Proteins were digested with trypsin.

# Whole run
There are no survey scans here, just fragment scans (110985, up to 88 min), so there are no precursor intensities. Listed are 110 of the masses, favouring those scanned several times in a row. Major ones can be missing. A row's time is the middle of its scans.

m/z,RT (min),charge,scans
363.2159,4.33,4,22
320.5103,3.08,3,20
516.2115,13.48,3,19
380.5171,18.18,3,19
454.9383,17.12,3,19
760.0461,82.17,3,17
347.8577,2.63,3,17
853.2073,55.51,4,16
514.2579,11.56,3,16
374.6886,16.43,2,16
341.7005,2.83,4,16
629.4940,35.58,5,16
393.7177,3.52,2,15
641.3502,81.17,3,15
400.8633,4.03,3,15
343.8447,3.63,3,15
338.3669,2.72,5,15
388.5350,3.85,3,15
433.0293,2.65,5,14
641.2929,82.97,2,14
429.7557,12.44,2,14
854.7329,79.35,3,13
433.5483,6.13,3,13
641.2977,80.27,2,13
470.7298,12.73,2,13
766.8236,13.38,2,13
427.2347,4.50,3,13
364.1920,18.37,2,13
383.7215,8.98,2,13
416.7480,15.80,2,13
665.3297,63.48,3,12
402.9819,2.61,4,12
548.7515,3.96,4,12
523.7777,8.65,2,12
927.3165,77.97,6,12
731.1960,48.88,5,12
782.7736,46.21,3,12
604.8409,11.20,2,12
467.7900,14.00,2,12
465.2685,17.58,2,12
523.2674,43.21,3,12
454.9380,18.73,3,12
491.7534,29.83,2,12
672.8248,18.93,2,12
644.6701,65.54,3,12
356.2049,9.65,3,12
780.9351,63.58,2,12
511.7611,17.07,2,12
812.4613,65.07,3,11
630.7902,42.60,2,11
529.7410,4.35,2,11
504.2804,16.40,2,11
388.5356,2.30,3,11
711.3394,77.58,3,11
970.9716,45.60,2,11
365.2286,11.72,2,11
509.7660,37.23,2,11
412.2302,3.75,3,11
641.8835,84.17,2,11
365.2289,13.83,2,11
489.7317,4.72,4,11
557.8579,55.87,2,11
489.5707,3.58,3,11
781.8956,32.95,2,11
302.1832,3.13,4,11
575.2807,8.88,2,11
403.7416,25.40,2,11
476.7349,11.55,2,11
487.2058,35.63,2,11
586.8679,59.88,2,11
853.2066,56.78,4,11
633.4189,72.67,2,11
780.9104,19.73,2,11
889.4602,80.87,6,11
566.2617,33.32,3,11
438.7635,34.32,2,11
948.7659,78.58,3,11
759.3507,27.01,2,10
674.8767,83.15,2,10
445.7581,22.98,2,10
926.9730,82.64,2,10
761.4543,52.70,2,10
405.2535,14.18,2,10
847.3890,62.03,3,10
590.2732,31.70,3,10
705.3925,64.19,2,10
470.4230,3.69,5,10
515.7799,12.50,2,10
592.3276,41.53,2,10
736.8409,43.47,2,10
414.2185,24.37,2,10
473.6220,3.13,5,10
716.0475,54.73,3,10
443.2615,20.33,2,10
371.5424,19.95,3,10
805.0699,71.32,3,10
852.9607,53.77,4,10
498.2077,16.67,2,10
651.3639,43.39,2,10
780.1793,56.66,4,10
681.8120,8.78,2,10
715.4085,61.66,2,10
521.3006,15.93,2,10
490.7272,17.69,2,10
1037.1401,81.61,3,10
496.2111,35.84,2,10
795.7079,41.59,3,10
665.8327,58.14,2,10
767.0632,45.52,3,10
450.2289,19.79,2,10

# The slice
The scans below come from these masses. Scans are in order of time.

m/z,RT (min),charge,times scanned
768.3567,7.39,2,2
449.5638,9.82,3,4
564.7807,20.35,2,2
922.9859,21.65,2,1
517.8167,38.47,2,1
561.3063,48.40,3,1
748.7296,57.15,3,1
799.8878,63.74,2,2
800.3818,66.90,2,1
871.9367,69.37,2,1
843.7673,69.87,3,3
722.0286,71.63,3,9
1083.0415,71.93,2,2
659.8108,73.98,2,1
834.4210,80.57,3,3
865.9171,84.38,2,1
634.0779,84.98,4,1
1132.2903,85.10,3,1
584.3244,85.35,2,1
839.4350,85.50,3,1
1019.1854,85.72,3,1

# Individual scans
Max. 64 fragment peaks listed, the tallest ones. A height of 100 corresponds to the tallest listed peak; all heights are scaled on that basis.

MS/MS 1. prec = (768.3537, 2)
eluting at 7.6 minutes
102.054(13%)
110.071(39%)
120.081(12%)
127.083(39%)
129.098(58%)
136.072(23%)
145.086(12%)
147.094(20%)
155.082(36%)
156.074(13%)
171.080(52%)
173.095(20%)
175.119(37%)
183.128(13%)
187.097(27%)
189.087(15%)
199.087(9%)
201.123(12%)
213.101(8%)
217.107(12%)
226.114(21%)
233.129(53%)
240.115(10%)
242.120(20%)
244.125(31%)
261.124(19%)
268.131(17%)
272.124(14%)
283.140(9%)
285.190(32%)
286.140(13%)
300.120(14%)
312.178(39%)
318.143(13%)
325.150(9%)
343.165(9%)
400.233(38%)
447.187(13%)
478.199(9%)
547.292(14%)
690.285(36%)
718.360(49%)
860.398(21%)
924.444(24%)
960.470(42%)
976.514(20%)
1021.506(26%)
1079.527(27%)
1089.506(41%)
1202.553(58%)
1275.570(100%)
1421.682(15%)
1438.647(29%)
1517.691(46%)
Suggested sequence: PYGEENQGNFPQR, probability 90%
Interpreted peaks:
y(1)	175.119
y(3)	400.233
y(4)	547.292
y(6)	718.360
y(8)	960.470
y(9)	1089.506
y(11)	1275.570
y(12)	1438.647
b(2)	261.124
b(3)	318.143
b(4)	447.187
b(6)	690.285
a(2)	233.129
E immonium	102.054
F immonium	120.081

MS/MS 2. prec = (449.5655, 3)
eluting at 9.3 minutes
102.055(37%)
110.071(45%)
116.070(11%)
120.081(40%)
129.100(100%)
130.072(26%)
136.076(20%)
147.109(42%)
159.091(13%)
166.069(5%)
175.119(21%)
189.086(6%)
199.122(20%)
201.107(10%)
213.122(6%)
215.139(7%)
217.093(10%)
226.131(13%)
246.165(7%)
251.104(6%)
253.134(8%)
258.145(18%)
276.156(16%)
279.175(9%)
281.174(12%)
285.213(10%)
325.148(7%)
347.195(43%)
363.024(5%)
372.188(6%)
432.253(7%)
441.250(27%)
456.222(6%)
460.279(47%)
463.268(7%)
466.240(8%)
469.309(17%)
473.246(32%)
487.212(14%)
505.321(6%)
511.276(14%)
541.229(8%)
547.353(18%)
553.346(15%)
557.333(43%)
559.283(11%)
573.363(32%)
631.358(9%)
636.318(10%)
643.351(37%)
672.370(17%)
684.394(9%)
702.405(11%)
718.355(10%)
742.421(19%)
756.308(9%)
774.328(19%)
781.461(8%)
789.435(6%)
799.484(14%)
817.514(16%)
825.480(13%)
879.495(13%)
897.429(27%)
Suggested sequence: NKEDASELLAEK, probability 99%
Interpreted peaks:
y(2)	276.156
y(3)	347.195
y(4)	460.279
y(5)	573.363
y(6)	702.405
y(7)	789.435
b(3)	372.188
b(4)	487.212
b(7)	774.328
y(2)-H2O	258.145
y(6)-H2O	684.394
b(5)-NH3	541.229
E immonium	102.055

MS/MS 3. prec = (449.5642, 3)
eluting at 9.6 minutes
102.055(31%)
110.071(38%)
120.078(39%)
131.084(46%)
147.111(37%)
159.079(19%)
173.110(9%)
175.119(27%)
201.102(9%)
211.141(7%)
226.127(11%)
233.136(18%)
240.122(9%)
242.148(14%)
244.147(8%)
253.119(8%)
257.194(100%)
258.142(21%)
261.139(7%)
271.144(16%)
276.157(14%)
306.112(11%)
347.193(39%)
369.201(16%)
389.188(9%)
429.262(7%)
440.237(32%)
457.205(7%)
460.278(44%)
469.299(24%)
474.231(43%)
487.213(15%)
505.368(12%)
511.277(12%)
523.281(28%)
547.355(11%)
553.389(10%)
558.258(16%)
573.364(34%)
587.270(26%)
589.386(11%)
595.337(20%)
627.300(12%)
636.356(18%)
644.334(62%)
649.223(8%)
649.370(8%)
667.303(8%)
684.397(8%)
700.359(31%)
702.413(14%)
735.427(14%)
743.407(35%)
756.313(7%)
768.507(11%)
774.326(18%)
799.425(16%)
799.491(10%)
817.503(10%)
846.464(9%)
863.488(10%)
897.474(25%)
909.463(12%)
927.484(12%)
The same precursor as scan 2 and at about the same time. The peaks in common include that scan's b(4), b(7), y(2), y(3), y(4), y(5) and y(6).
Suggested sequence: NKEDASELLAEK, probability 99%
Interpreted peaks:
y(1)	147.111
y(2)	276.157
y(3)	347.193
y(4)	460.278
y(5)	573.364
y(6)	702.413
b(4)	487.213
b(5)	558.258
b(7)	774.326
y(2)-H2O	258.142
y(6)-H2O	684.397
b(7)-H2O	756.313
E immonium	102.055

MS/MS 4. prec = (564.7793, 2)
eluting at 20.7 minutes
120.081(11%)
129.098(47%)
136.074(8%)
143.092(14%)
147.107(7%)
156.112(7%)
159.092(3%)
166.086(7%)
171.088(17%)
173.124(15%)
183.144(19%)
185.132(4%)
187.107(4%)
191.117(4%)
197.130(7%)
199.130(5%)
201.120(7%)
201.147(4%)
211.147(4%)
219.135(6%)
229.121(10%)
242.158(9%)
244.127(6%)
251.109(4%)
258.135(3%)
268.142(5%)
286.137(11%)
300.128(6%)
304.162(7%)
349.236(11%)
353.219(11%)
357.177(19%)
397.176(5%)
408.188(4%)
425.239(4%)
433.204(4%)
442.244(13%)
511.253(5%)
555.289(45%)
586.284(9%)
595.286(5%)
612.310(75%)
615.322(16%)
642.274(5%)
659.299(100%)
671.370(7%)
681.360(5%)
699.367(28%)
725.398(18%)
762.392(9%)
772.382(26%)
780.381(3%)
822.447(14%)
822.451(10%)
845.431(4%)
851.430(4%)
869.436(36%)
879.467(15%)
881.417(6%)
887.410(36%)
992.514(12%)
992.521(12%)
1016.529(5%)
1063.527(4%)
Suggested sequence: AGLDLPEEER, probability 99%
Interpreted peaks:
y(2)	304.162
y(3)	433.204
y(5)	659.299
y(6)	772.382
y(7)	887.410
b(4)	357.177
y(5)-NH3	642.274
int(GLD)	286.137

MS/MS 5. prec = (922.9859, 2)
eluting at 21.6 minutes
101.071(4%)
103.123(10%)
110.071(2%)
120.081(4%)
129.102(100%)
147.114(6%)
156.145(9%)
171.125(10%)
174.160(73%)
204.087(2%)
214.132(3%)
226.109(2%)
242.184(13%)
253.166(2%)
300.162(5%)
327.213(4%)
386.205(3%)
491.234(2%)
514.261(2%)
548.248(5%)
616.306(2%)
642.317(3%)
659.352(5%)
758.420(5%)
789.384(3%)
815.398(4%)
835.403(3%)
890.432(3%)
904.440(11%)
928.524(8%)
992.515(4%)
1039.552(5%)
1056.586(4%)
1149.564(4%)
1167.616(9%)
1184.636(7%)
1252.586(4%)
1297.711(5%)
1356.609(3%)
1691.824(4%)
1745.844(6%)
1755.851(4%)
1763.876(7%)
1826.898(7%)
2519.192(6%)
Suggested sequence: FSQNAIQQGLVQQQQK, probability 90%
Interpreted peaks:
y(1)	147.114
y(5)	659.352
y(6)	758.420
y(8)	928.524
y(9)	1056.586
y(10)	1184.636
y(11)	1297.711
b(5)	548.248
b(7)	789.384
y(1)-H2O	129.102
y(3)-NH3	386.205
y(4)-NH3	514.261
y(5)-NH3	642.317
y(9)-NH3	1039.552
y(10)-NH3	1167.616
Q immonium	101.071
F immonium	120.081

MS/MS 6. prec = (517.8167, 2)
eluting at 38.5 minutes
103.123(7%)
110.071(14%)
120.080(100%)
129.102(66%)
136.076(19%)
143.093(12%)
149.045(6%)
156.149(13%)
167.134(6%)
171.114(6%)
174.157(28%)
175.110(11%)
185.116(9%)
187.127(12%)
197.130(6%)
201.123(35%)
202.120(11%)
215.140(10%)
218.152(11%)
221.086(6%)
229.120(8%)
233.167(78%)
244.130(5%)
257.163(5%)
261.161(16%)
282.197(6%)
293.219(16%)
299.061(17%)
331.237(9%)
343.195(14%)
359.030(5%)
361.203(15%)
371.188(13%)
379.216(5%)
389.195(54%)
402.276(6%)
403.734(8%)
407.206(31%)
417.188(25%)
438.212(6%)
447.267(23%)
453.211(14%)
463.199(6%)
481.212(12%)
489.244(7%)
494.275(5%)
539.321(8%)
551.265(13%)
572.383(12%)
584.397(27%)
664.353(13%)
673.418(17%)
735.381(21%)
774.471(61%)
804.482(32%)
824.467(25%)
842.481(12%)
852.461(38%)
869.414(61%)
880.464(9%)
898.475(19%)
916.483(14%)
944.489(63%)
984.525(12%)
Suggested sequence: FLTTVAALAK, probability 99%
Interpreted peaks:
y(2)	218.152
y(3)	331.237
y(4)	402.276
y(6)	572.383
y(7)	673.418
y(8)	774.471
b(2)	261.161
y(1)-H2O	129.102
y(2)-NH3	201.123
a(2)	233.167
F immonium	120.080

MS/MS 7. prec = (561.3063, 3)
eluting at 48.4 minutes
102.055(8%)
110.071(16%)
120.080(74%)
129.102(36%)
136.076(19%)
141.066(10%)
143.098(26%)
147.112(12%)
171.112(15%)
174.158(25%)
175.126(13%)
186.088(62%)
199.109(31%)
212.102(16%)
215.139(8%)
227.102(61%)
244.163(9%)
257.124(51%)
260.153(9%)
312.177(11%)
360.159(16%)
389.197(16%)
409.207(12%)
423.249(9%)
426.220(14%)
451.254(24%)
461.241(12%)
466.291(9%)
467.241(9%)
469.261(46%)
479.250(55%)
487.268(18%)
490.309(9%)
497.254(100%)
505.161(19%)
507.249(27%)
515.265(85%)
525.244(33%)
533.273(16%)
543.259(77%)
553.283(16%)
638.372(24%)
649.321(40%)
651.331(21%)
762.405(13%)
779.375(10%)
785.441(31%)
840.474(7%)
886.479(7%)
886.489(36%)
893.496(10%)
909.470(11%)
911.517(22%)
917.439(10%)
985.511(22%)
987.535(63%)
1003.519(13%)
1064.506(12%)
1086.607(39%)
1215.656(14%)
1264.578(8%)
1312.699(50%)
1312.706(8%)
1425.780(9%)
Suggested sequence: ANALPEVTTFLVNHR, probability 99%
Interpreted peaks:
y(2)	312.177
y(3)	426.220
y(5)	638.372
y(6)	785.441
y(7)	886.489
y(8)	987.535
y(9)	1086.607
y(10)	1215.656
y(11)	1312.699
y(12)	1425.780
b(2)	186.088
b(3)	257.124
E immonium	102.055
H immonium	110.071
F immonium	120.080

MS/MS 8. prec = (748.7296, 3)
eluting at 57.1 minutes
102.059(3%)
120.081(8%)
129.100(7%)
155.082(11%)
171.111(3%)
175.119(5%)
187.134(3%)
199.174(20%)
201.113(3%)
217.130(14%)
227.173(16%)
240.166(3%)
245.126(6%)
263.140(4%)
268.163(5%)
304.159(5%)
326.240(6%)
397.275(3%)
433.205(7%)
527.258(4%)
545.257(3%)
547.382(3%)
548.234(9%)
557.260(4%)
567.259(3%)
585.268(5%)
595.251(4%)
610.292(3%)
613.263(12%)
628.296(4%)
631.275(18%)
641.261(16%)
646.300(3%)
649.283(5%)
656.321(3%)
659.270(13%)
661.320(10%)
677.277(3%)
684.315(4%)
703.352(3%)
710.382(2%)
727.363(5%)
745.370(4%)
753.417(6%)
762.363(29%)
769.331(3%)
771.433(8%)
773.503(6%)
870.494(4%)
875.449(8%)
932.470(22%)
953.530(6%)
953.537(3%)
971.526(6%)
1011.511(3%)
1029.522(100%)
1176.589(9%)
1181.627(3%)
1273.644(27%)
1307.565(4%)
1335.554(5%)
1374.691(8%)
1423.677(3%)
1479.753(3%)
Suggested sequence: IIVATGSEVTPFPGITIDEER, probability 99%
Interpreted peaks:
y(1)	175.119
y(2)	304.159
y(3)	433.205
y(4)	548.234
y(5)	661.320
y(6)	762.363
y(7)	875.449
y(8)	932.470
y(9)	1029.522
y(10)	1176.589
y(11)	1273.644
y(12)	1374.691
b(2)	227.173
b(3)	326.240
b(8)	771.433
b(9)	870.494
y(9)-H2O	1011.511
b(8)-H2O	753.417
b(10)-H2O	953.530
int(PG)	155.082
int(PF)	245.126
int(PGI)	268.163
F immonium	120.081

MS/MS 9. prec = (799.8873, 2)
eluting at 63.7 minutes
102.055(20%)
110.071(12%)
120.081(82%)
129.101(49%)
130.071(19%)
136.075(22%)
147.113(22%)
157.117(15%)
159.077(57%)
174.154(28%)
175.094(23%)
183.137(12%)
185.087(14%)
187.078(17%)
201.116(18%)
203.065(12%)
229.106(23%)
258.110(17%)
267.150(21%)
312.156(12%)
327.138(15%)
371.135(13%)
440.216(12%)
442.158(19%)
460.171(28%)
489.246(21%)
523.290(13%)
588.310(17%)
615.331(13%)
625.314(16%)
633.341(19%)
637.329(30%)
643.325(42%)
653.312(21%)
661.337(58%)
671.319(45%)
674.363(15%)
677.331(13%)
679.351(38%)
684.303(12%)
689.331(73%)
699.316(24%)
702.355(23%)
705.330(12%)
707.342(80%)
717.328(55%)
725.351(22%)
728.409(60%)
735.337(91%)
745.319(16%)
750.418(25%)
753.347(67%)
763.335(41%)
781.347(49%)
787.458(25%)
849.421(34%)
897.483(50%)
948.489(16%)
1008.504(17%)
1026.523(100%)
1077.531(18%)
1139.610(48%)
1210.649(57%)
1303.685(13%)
Suggested sequence: DSDAAIEFINNYVK, probability 99%
Interpreted peaks:
y(1)	147.113
y(4)	523.290
y(5)	637.329
y(6)	750.418
y(7)	897.483
y(8)	1026.523
y(9)	1139.610
y(10)	1210.649
b(2)	203.065
b(5)	460.171
y(1)-H2O	129.101
y(8)-H2O	1008.504
b(5)-H2O	442.158
int(DAA)	258.110
int(FINN)	489.246
E immonium	102.055
F immonium	120.081
Y immonium	136.075

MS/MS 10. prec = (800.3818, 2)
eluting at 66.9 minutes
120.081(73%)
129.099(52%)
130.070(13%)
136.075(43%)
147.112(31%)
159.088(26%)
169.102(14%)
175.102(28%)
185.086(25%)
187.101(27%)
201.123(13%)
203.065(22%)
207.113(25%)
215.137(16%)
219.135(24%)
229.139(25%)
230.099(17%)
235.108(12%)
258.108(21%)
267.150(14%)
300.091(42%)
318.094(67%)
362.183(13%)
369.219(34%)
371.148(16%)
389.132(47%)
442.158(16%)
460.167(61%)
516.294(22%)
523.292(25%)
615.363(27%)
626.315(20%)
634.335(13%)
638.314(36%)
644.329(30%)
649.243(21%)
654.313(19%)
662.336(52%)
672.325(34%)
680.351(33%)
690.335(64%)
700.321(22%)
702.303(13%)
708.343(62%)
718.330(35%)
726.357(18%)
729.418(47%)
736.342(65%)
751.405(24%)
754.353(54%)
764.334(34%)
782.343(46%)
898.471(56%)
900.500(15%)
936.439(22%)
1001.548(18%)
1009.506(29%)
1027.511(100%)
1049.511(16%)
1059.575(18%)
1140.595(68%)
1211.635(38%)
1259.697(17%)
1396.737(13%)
Relative to scan 9, this peptide measures about 0.99 Da heavier. The peaks in common include that scan's b(2), b(5), y(1) and y(4). Moved by the same mass: scan 9's y(5) to 638.314, y(6) to 751.405, y(7) to 898.471, y(8) to 1027.511, y(9) to 1140.595.
Suggested sequence: DSDAAIEFIN[+0.9840]NYVK, probability 95%
Interpreted peaks:
y(1)	147.112
y(4)	523.292
y(5)	638.314
y(6)	751.405
y(7)	898.471
y(8)	1027.511
y(9)	1140.595
y(10)	1211.635
b(2)	203.065
b(3)	318.094
b(4)	389.132
b(5)	460.167
b(7)	702.303
y(8)-H2O	1009.506
b(5)-H2O	442.158
int(DAA)	258.108
F immonium	120.081
Y immonium	136.075

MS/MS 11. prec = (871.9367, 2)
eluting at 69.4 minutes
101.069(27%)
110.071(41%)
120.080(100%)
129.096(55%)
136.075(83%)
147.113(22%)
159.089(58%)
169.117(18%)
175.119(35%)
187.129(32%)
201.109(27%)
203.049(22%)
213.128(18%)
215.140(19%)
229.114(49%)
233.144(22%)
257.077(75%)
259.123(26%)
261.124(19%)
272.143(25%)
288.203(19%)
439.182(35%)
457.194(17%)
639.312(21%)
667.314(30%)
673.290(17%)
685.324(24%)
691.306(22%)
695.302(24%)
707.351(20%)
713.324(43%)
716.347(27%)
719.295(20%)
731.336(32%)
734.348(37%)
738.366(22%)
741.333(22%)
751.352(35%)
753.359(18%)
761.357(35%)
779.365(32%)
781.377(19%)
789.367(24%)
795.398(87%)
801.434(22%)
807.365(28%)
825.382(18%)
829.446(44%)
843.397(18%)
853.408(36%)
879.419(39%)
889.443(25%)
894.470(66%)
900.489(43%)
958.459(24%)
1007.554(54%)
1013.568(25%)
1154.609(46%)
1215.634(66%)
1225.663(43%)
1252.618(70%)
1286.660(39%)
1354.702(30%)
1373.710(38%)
Suggested sequence: [+26.0157]-DDLSASDLANAINEIR, probability 85%
Interpreted peaks:
y(1)	175.119
y(2)	288.203
y(7)	829.446
y(8)	900.489
y(9)	1013.568
y(11)	1215.634
y(12)	1286.660
y(13)	1373.710
b(2)	257.077
b(4)	457.194
b(4)-H2O	439.182

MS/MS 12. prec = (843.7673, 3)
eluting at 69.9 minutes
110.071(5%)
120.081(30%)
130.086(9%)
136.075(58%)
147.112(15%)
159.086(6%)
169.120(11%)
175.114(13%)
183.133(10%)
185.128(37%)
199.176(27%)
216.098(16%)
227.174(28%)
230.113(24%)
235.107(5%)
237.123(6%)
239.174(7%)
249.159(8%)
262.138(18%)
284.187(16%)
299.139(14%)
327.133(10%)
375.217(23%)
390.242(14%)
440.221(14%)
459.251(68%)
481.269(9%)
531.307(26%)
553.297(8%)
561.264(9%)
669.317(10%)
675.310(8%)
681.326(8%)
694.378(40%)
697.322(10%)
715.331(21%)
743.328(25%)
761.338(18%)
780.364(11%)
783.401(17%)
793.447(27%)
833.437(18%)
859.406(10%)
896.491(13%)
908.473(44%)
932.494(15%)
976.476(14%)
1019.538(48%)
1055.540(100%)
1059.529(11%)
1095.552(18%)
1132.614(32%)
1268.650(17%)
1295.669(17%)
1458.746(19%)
Suggested sequence: LAVTNPVSNYTTNVFDVYGVIDK, probability 99%
Interpreted peaks:
y(1)	147.112
y(2)	262.138
y(3)	375.217
y(5)	531.307
y(6)	694.378
y(7)	793.447
y(8)	908.473
y(9)	1055.540
y(11)	1268.650
b(2)	185.128
b(9)	896.491
b(10)	1059.529
y(1)-NH3	130.086
b(5)-H2O	481.269
int(TN)	216.098
int(PVSNY)	561.264
F immonium	120.081
Y immonium	136.075

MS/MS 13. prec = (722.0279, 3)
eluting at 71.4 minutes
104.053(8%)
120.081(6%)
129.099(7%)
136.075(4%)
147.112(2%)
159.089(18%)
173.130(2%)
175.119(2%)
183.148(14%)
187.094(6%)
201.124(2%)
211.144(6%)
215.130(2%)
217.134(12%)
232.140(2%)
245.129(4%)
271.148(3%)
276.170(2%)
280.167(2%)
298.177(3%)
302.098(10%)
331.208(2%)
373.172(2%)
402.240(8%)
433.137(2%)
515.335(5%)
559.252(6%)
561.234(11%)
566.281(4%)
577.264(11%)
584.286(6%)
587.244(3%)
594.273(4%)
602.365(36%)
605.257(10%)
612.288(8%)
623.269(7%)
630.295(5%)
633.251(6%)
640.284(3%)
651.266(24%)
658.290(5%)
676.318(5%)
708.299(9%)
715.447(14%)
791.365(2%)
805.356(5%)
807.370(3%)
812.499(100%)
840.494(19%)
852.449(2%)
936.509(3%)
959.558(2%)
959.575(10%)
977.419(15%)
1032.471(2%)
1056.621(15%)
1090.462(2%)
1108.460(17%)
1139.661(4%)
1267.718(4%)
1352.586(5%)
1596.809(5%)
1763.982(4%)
Suggested sequence: DADVFKN[+0.9840]GEMPFPISLAVGR, probability 95%
Interpreted peaks:
y(1)	175.119
y(2)	232.140
y(3)	331.208
y(4)	402.240
y(5)	515.335
y(6)	602.365
y(7)	715.447
y(8)	812.499
y(9)	959.575
y(10)	1056.621
b(3)	302.098
b(7)	791.365
b(9)	977.419
b(10)	1108.460
b(12)	1352.586
b(10)-H2O	1090.462
int(IS-CO)	173.130
int(PI-CO)	183.148
int(IS)	201.124
int(PI)	211.144
int(PF-CO)	217.134
int(PF)	245.129
int(FK)	276.170
int(PIS-H2O)	280.167
int(PIS)	298.177
int(N[+0.9840]GEM)	433.137
M immonium	104.053
F immonium	120.081

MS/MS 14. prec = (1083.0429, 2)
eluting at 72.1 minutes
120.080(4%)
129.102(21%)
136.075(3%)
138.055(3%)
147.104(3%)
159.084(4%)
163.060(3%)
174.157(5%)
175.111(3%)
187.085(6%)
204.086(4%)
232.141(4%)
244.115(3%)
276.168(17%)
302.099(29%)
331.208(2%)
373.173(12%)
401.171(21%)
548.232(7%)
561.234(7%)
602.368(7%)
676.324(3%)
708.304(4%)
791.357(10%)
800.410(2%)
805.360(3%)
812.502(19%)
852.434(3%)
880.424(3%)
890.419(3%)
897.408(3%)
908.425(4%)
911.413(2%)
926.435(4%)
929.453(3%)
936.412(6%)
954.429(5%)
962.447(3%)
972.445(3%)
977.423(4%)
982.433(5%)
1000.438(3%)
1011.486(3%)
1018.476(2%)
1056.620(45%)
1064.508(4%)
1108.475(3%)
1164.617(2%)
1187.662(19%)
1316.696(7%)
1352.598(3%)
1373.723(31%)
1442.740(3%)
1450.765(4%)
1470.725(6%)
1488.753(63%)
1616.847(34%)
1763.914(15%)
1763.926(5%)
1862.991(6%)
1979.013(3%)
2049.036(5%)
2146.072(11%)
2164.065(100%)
Suggested sequence: DADVFKN[+0.9840]GEMPFPISLAVGR via the M+1 peak, probability 90%
Interpreted peaks:
y(2)	232.141
y(3)	331.208
y(6)	602.368
y(8)	812.502
y(10)	1056.620
y(11)	1187.662
y(12)	1316.696
y(13)	1373.723
y(14)	1488.753
y(15)	1616.847
y(16)	1763.914
y(17)	1862.991
y(19)	2049.036
b(3)	302.099
b(4)	401.171
b(5)	548.232
b(6)	676.324
b(7)	791.357
b(9)	977.423
b(10)	1108.475
b(12)	1352.598
y(14)-H2O	1470.725
y(15)-NH3^2	800.410
b(17)-H2O^2	908.425
a(4)	373.173
p	2164.065
int(FK)	276.168
F immonium	120.080

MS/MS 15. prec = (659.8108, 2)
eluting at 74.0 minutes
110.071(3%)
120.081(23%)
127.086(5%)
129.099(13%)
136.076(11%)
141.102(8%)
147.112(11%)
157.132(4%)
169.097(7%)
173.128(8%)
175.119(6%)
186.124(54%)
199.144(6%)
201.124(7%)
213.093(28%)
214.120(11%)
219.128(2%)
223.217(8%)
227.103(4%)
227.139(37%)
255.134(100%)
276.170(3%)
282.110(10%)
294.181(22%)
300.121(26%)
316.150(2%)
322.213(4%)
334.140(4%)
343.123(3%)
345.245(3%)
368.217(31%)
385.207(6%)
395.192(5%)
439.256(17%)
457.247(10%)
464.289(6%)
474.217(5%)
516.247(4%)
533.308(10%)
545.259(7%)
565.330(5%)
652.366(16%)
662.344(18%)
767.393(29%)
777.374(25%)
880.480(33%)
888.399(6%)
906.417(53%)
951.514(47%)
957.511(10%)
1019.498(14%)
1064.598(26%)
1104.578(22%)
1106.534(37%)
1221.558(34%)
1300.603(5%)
Suggested sequence: PDSIEDESTGLR, probability 99%
Interpreted peaks:
y(1)	175.119
y(5)	533.308
y(6)	662.344
y(7)	777.374
y(8)	906.417
y(9)	1019.498
y(10)	1106.534
y(11)	1221.558
b(3)	300.121
y(8)-H2O	888.399
y(10)-NH3^2	545.259
b(3)-H2O	282.110
b(4)-H2O	395.192
int(DSI)	316.150

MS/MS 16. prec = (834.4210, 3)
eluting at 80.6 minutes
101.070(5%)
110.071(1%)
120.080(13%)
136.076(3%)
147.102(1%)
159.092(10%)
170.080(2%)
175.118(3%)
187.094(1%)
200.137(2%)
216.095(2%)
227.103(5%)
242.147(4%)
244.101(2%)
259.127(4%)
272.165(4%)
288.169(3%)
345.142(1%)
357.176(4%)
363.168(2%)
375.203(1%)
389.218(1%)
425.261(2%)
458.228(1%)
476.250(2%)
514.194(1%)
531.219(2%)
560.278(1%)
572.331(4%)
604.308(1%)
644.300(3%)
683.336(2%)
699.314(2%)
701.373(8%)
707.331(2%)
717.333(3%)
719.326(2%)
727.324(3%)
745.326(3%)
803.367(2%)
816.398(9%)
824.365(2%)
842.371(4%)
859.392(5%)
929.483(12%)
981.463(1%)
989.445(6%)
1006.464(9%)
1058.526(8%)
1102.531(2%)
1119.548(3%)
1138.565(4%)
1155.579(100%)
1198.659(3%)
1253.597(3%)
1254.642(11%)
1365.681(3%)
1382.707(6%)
Suggested sequence: WTNELTNFLQVPELDEFHLR, probability 99%
Interpreted peaks:
y(1)	175.118
y(3)	425.261
y(4)	572.331
y(5)	701.373
y(6)	816.398
y(7)	929.483
y(8)	1058.526
y(9)	1155.579
y(10)	1254.642
y(11)	1382.707
b(4)	531.219
b(5)	644.300
b(7)	859.392
b(8)	1006.464
b(9)	1119.548
y(11)-NH3	1365.681
y(11)-NH3^2	683.336
b(4)-NH3	514.194
b(7)-NH3	842.371
b(8)-NH3	989.445
int(PE)	227.103
int(TNE)	345.142
int(NEL)	357.176
int(TNF)	363.168
int(NFL)	375.203
int(FLQ)	389.218
int(LTNF)	476.250
Q immonium	101.070
H immonium	110.071
F immonium	120.080
W immonium	159.092

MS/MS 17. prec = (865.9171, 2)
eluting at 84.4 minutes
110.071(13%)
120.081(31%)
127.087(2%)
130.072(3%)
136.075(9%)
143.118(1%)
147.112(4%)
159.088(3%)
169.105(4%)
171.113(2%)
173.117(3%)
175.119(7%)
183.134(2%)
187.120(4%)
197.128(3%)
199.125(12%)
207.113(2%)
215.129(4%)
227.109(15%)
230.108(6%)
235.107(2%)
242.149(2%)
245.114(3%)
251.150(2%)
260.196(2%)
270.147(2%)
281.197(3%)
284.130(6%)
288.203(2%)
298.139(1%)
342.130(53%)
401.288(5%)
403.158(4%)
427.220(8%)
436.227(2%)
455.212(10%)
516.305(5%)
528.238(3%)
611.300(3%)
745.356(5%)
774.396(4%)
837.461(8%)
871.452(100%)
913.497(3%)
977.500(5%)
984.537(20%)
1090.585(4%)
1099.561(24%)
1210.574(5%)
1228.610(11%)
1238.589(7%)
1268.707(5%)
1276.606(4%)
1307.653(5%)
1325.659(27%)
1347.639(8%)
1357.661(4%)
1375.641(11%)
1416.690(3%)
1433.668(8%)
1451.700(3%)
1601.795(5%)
Suggested sequence: [-17.0265]-QFFPEDLPEEDILR, probability 99%
Interpreted peaks:
y(1)	175.119
y(2)	288.203
y(3)	401.288
y(6)	774.396
y(7)	871.452
y(7)^2	436.227
y(8)	984.537
y(9)	1099.561
y(10)	1228.610
y(11)	1325.659
y(7)-H2O^2	427.220
y(11)-H2O	1307.653
y(13)-H2O	1601.795
int(PED)	342.130
int(PEDL)	455.212
F immonium	120.081

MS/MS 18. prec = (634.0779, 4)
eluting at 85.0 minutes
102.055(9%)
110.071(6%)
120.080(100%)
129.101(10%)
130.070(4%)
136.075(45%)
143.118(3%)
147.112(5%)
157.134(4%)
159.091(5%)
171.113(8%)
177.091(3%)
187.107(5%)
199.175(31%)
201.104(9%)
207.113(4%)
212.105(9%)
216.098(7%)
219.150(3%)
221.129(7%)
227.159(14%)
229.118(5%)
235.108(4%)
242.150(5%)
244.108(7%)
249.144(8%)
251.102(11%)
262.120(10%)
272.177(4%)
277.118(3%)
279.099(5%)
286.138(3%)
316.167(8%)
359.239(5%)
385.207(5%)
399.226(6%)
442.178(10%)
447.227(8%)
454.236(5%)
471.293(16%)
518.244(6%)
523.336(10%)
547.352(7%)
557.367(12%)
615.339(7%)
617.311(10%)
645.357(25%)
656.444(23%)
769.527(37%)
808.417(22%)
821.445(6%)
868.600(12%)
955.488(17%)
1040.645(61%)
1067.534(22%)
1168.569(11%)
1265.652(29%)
Suggested sequence: W[+15.9949]IMAVAESQVFSVLFYSSPNLK via the M+1 peak, probability 65%; alternatively WIM[+15.9949]AVAESQVFSVLFYSSPNLK via the M+1 peak, probability 25%
The peaks do not settle the modification site.
Interpreted peaks for the first candidate:
y(1)	147.112
y(4)	471.293
y(6)	645.357
y(7)	808.417
y(8)	955.488
b(2)	316.167
b(4)	518.244
b(5)	617.311
y(1)-H2O	129.101
int(AVA)	242.150
E immonium	102.055
F immonium	120.080
Y immonium	136.075
W immonium	159.091

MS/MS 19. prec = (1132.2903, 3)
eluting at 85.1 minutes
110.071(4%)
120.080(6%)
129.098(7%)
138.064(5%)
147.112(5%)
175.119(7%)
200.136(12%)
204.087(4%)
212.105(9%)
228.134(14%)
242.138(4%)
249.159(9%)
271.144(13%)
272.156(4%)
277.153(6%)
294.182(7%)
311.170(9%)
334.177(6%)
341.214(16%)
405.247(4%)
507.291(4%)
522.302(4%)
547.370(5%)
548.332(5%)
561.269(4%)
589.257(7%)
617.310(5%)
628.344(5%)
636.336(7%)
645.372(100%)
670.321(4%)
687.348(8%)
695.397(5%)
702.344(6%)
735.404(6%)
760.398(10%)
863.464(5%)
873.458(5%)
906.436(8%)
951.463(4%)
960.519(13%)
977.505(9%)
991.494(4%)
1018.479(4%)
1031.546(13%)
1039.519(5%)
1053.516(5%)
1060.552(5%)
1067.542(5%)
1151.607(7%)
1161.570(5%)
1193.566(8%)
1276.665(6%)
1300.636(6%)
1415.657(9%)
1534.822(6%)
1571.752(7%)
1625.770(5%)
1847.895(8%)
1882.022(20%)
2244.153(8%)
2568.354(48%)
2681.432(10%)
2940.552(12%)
Suggested sequence: NILITSALPYVNNVPHLGNIVGSVLSADIYAR via the M+1 peak, probability 90%
Interpreted peaks:
y(1)	175.119
y(4)	522.302
y(11)	1151.607
y(15)	1534.822
y(18)	1882.022
y(24)	2568.354
y(25)	2681.432
y(28)	2940.552
b(2)	228.134
b(3)	341.214
a(2)	200.136
int(NVP)	311.170
int(PYVNNV)	687.348
H immonium	110.071

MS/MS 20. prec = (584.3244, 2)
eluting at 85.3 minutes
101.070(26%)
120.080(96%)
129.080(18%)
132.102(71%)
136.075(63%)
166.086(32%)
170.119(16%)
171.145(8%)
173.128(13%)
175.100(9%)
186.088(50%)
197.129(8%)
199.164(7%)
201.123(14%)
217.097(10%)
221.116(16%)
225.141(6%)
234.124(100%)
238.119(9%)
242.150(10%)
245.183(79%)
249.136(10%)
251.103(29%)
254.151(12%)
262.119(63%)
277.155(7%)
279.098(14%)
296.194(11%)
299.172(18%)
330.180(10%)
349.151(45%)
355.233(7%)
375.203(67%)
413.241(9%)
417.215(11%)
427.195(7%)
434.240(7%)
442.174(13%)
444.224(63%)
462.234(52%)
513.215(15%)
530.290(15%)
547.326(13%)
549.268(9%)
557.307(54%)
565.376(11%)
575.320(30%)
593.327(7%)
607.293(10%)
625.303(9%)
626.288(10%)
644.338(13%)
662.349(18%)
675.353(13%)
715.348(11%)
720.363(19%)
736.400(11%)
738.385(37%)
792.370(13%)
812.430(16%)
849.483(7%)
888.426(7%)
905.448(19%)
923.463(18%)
Suggested sequence: NFLSLYGQLL, probability 99%
Interpreted peaks:
y(1)	132.102
y(2)	245.183
y(5)	593.327
b(2)	262.119
b(3)	375.203
b(4)	462.234
b(5)	575.320
b(6)	738.385
b(8)	923.463
y(3)-H2O	355.233
y(4)-NH3	413.241
b(4)-H2O	444.224
b(5)-H2O	557.307
b(6)-H2O	720.363
b(8)-H2O	905.448
a(2)	234.124
a(4)	434.240
a(5)	547.326
int(LS-CO)	173.128
int(GQ)	186.088
int(LS)	201.123
int(QL)	242.150
int(LY)	277.155
int(GQL)	299.172
int(YGQ)	349.151
Q immonium	101.070
F immonium	120.080
Y immonium	136.075

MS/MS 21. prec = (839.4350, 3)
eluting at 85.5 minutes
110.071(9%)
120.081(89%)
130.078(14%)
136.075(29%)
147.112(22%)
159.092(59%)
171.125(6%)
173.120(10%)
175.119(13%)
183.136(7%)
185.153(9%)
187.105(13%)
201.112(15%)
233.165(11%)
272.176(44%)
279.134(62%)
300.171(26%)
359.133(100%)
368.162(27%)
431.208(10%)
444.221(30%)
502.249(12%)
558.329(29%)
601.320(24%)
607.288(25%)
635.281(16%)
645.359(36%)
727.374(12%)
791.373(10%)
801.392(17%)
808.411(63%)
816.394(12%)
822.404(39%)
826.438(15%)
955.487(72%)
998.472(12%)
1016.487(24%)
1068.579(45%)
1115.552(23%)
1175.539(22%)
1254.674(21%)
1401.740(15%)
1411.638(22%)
Suggested sequence: WIMAVAESQVFSVLFYSSPNLK, probability 99%
Interpreted peaks:
y(1)	147.112
y(5)	558.329
y(6)	645.359
y(7)	808.411
y(8)	955.487
y(9)	1068.579
y(11)	1254.674
y(12)	1401.740
b(2)	300.171
b(3)	431.208
b(4)	502.249
b(5)	601.320
b(7)	801.392
b(9)	1016.487
b(10)	1115.552
b(9)-H2O	998.472
a(2)	272.176
F immonium	120.081
Y immonium	136.075
W immonium	159.092

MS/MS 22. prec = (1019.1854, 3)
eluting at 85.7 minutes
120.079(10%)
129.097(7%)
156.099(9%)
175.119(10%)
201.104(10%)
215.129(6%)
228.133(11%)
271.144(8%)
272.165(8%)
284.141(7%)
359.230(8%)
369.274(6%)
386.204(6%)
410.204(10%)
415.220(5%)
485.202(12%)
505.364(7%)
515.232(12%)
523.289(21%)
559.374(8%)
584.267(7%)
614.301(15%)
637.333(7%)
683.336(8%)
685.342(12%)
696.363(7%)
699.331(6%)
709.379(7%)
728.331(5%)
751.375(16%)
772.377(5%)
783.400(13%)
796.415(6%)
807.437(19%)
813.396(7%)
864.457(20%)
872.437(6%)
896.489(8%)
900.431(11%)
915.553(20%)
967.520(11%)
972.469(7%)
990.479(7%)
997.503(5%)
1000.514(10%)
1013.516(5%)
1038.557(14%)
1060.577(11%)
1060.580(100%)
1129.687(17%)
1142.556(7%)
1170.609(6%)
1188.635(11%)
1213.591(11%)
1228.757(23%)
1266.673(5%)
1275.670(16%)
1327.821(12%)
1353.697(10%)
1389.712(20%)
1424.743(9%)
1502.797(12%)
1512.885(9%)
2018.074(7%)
Suggested sequence: TIAEFAEDLPVSVDQLIAELSTYSDLSK via the M+1 peak, probability 90%
Interpreted peaks:
y(7)	813.396
y(8)	900.431
y(9)	1013.516
y(10)	1142.556
y(11)	1213.591
b(4)	415.220
b(9)	990.479
b(9)-H2O	972.469
F immonium	120.079

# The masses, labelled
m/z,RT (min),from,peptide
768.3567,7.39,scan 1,PYGEENQGNFPQR
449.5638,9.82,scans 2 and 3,NKEDASELLAEK
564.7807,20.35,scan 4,AGLDLPEEER
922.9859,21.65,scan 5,FSQNAIQQGLVQQQQK
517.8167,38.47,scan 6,FLTTVAALAK
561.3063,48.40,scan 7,ANALPEVTTFLVNHR
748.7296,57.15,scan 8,IIVATGSEVTPFPGITIDEER
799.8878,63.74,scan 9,DSDAAIEFINNYVK
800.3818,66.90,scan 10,DSDAAIEFIN[+0.9840]NYVK
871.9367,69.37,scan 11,[+26.0157]-DDLSASDLANAINEIR
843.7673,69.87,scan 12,LAVTNPVSNYTTNVFDVYGVIDK
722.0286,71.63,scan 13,DADVFKN[+0.9840]GEMPFPISLAVGR
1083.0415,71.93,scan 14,DADVFKN[+0.9840]GEMPFPISLAVGR via the M+1 peak
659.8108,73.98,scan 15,PDSIEDESTGLR
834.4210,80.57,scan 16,WTNELTNFLQVPELDEFHLR
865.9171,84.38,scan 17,[-17.0265]-QFFPEDLPEEDILR
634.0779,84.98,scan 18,W[+15.9949]IMAVAESQVFSVLFYSSPNLK via the M+1 peak (site uncertain)
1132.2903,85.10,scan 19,NILITSALPYVNNVPHLGNIVGSVLSADIYAR via the M+1 peak
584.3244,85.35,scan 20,NFLSLYGQLL
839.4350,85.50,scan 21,WIMAVAESQVFSVLFYSSPNLK
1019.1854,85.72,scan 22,TIAEFAEDLPVSVDQLIAELSTYSDLSK via the M+1 peak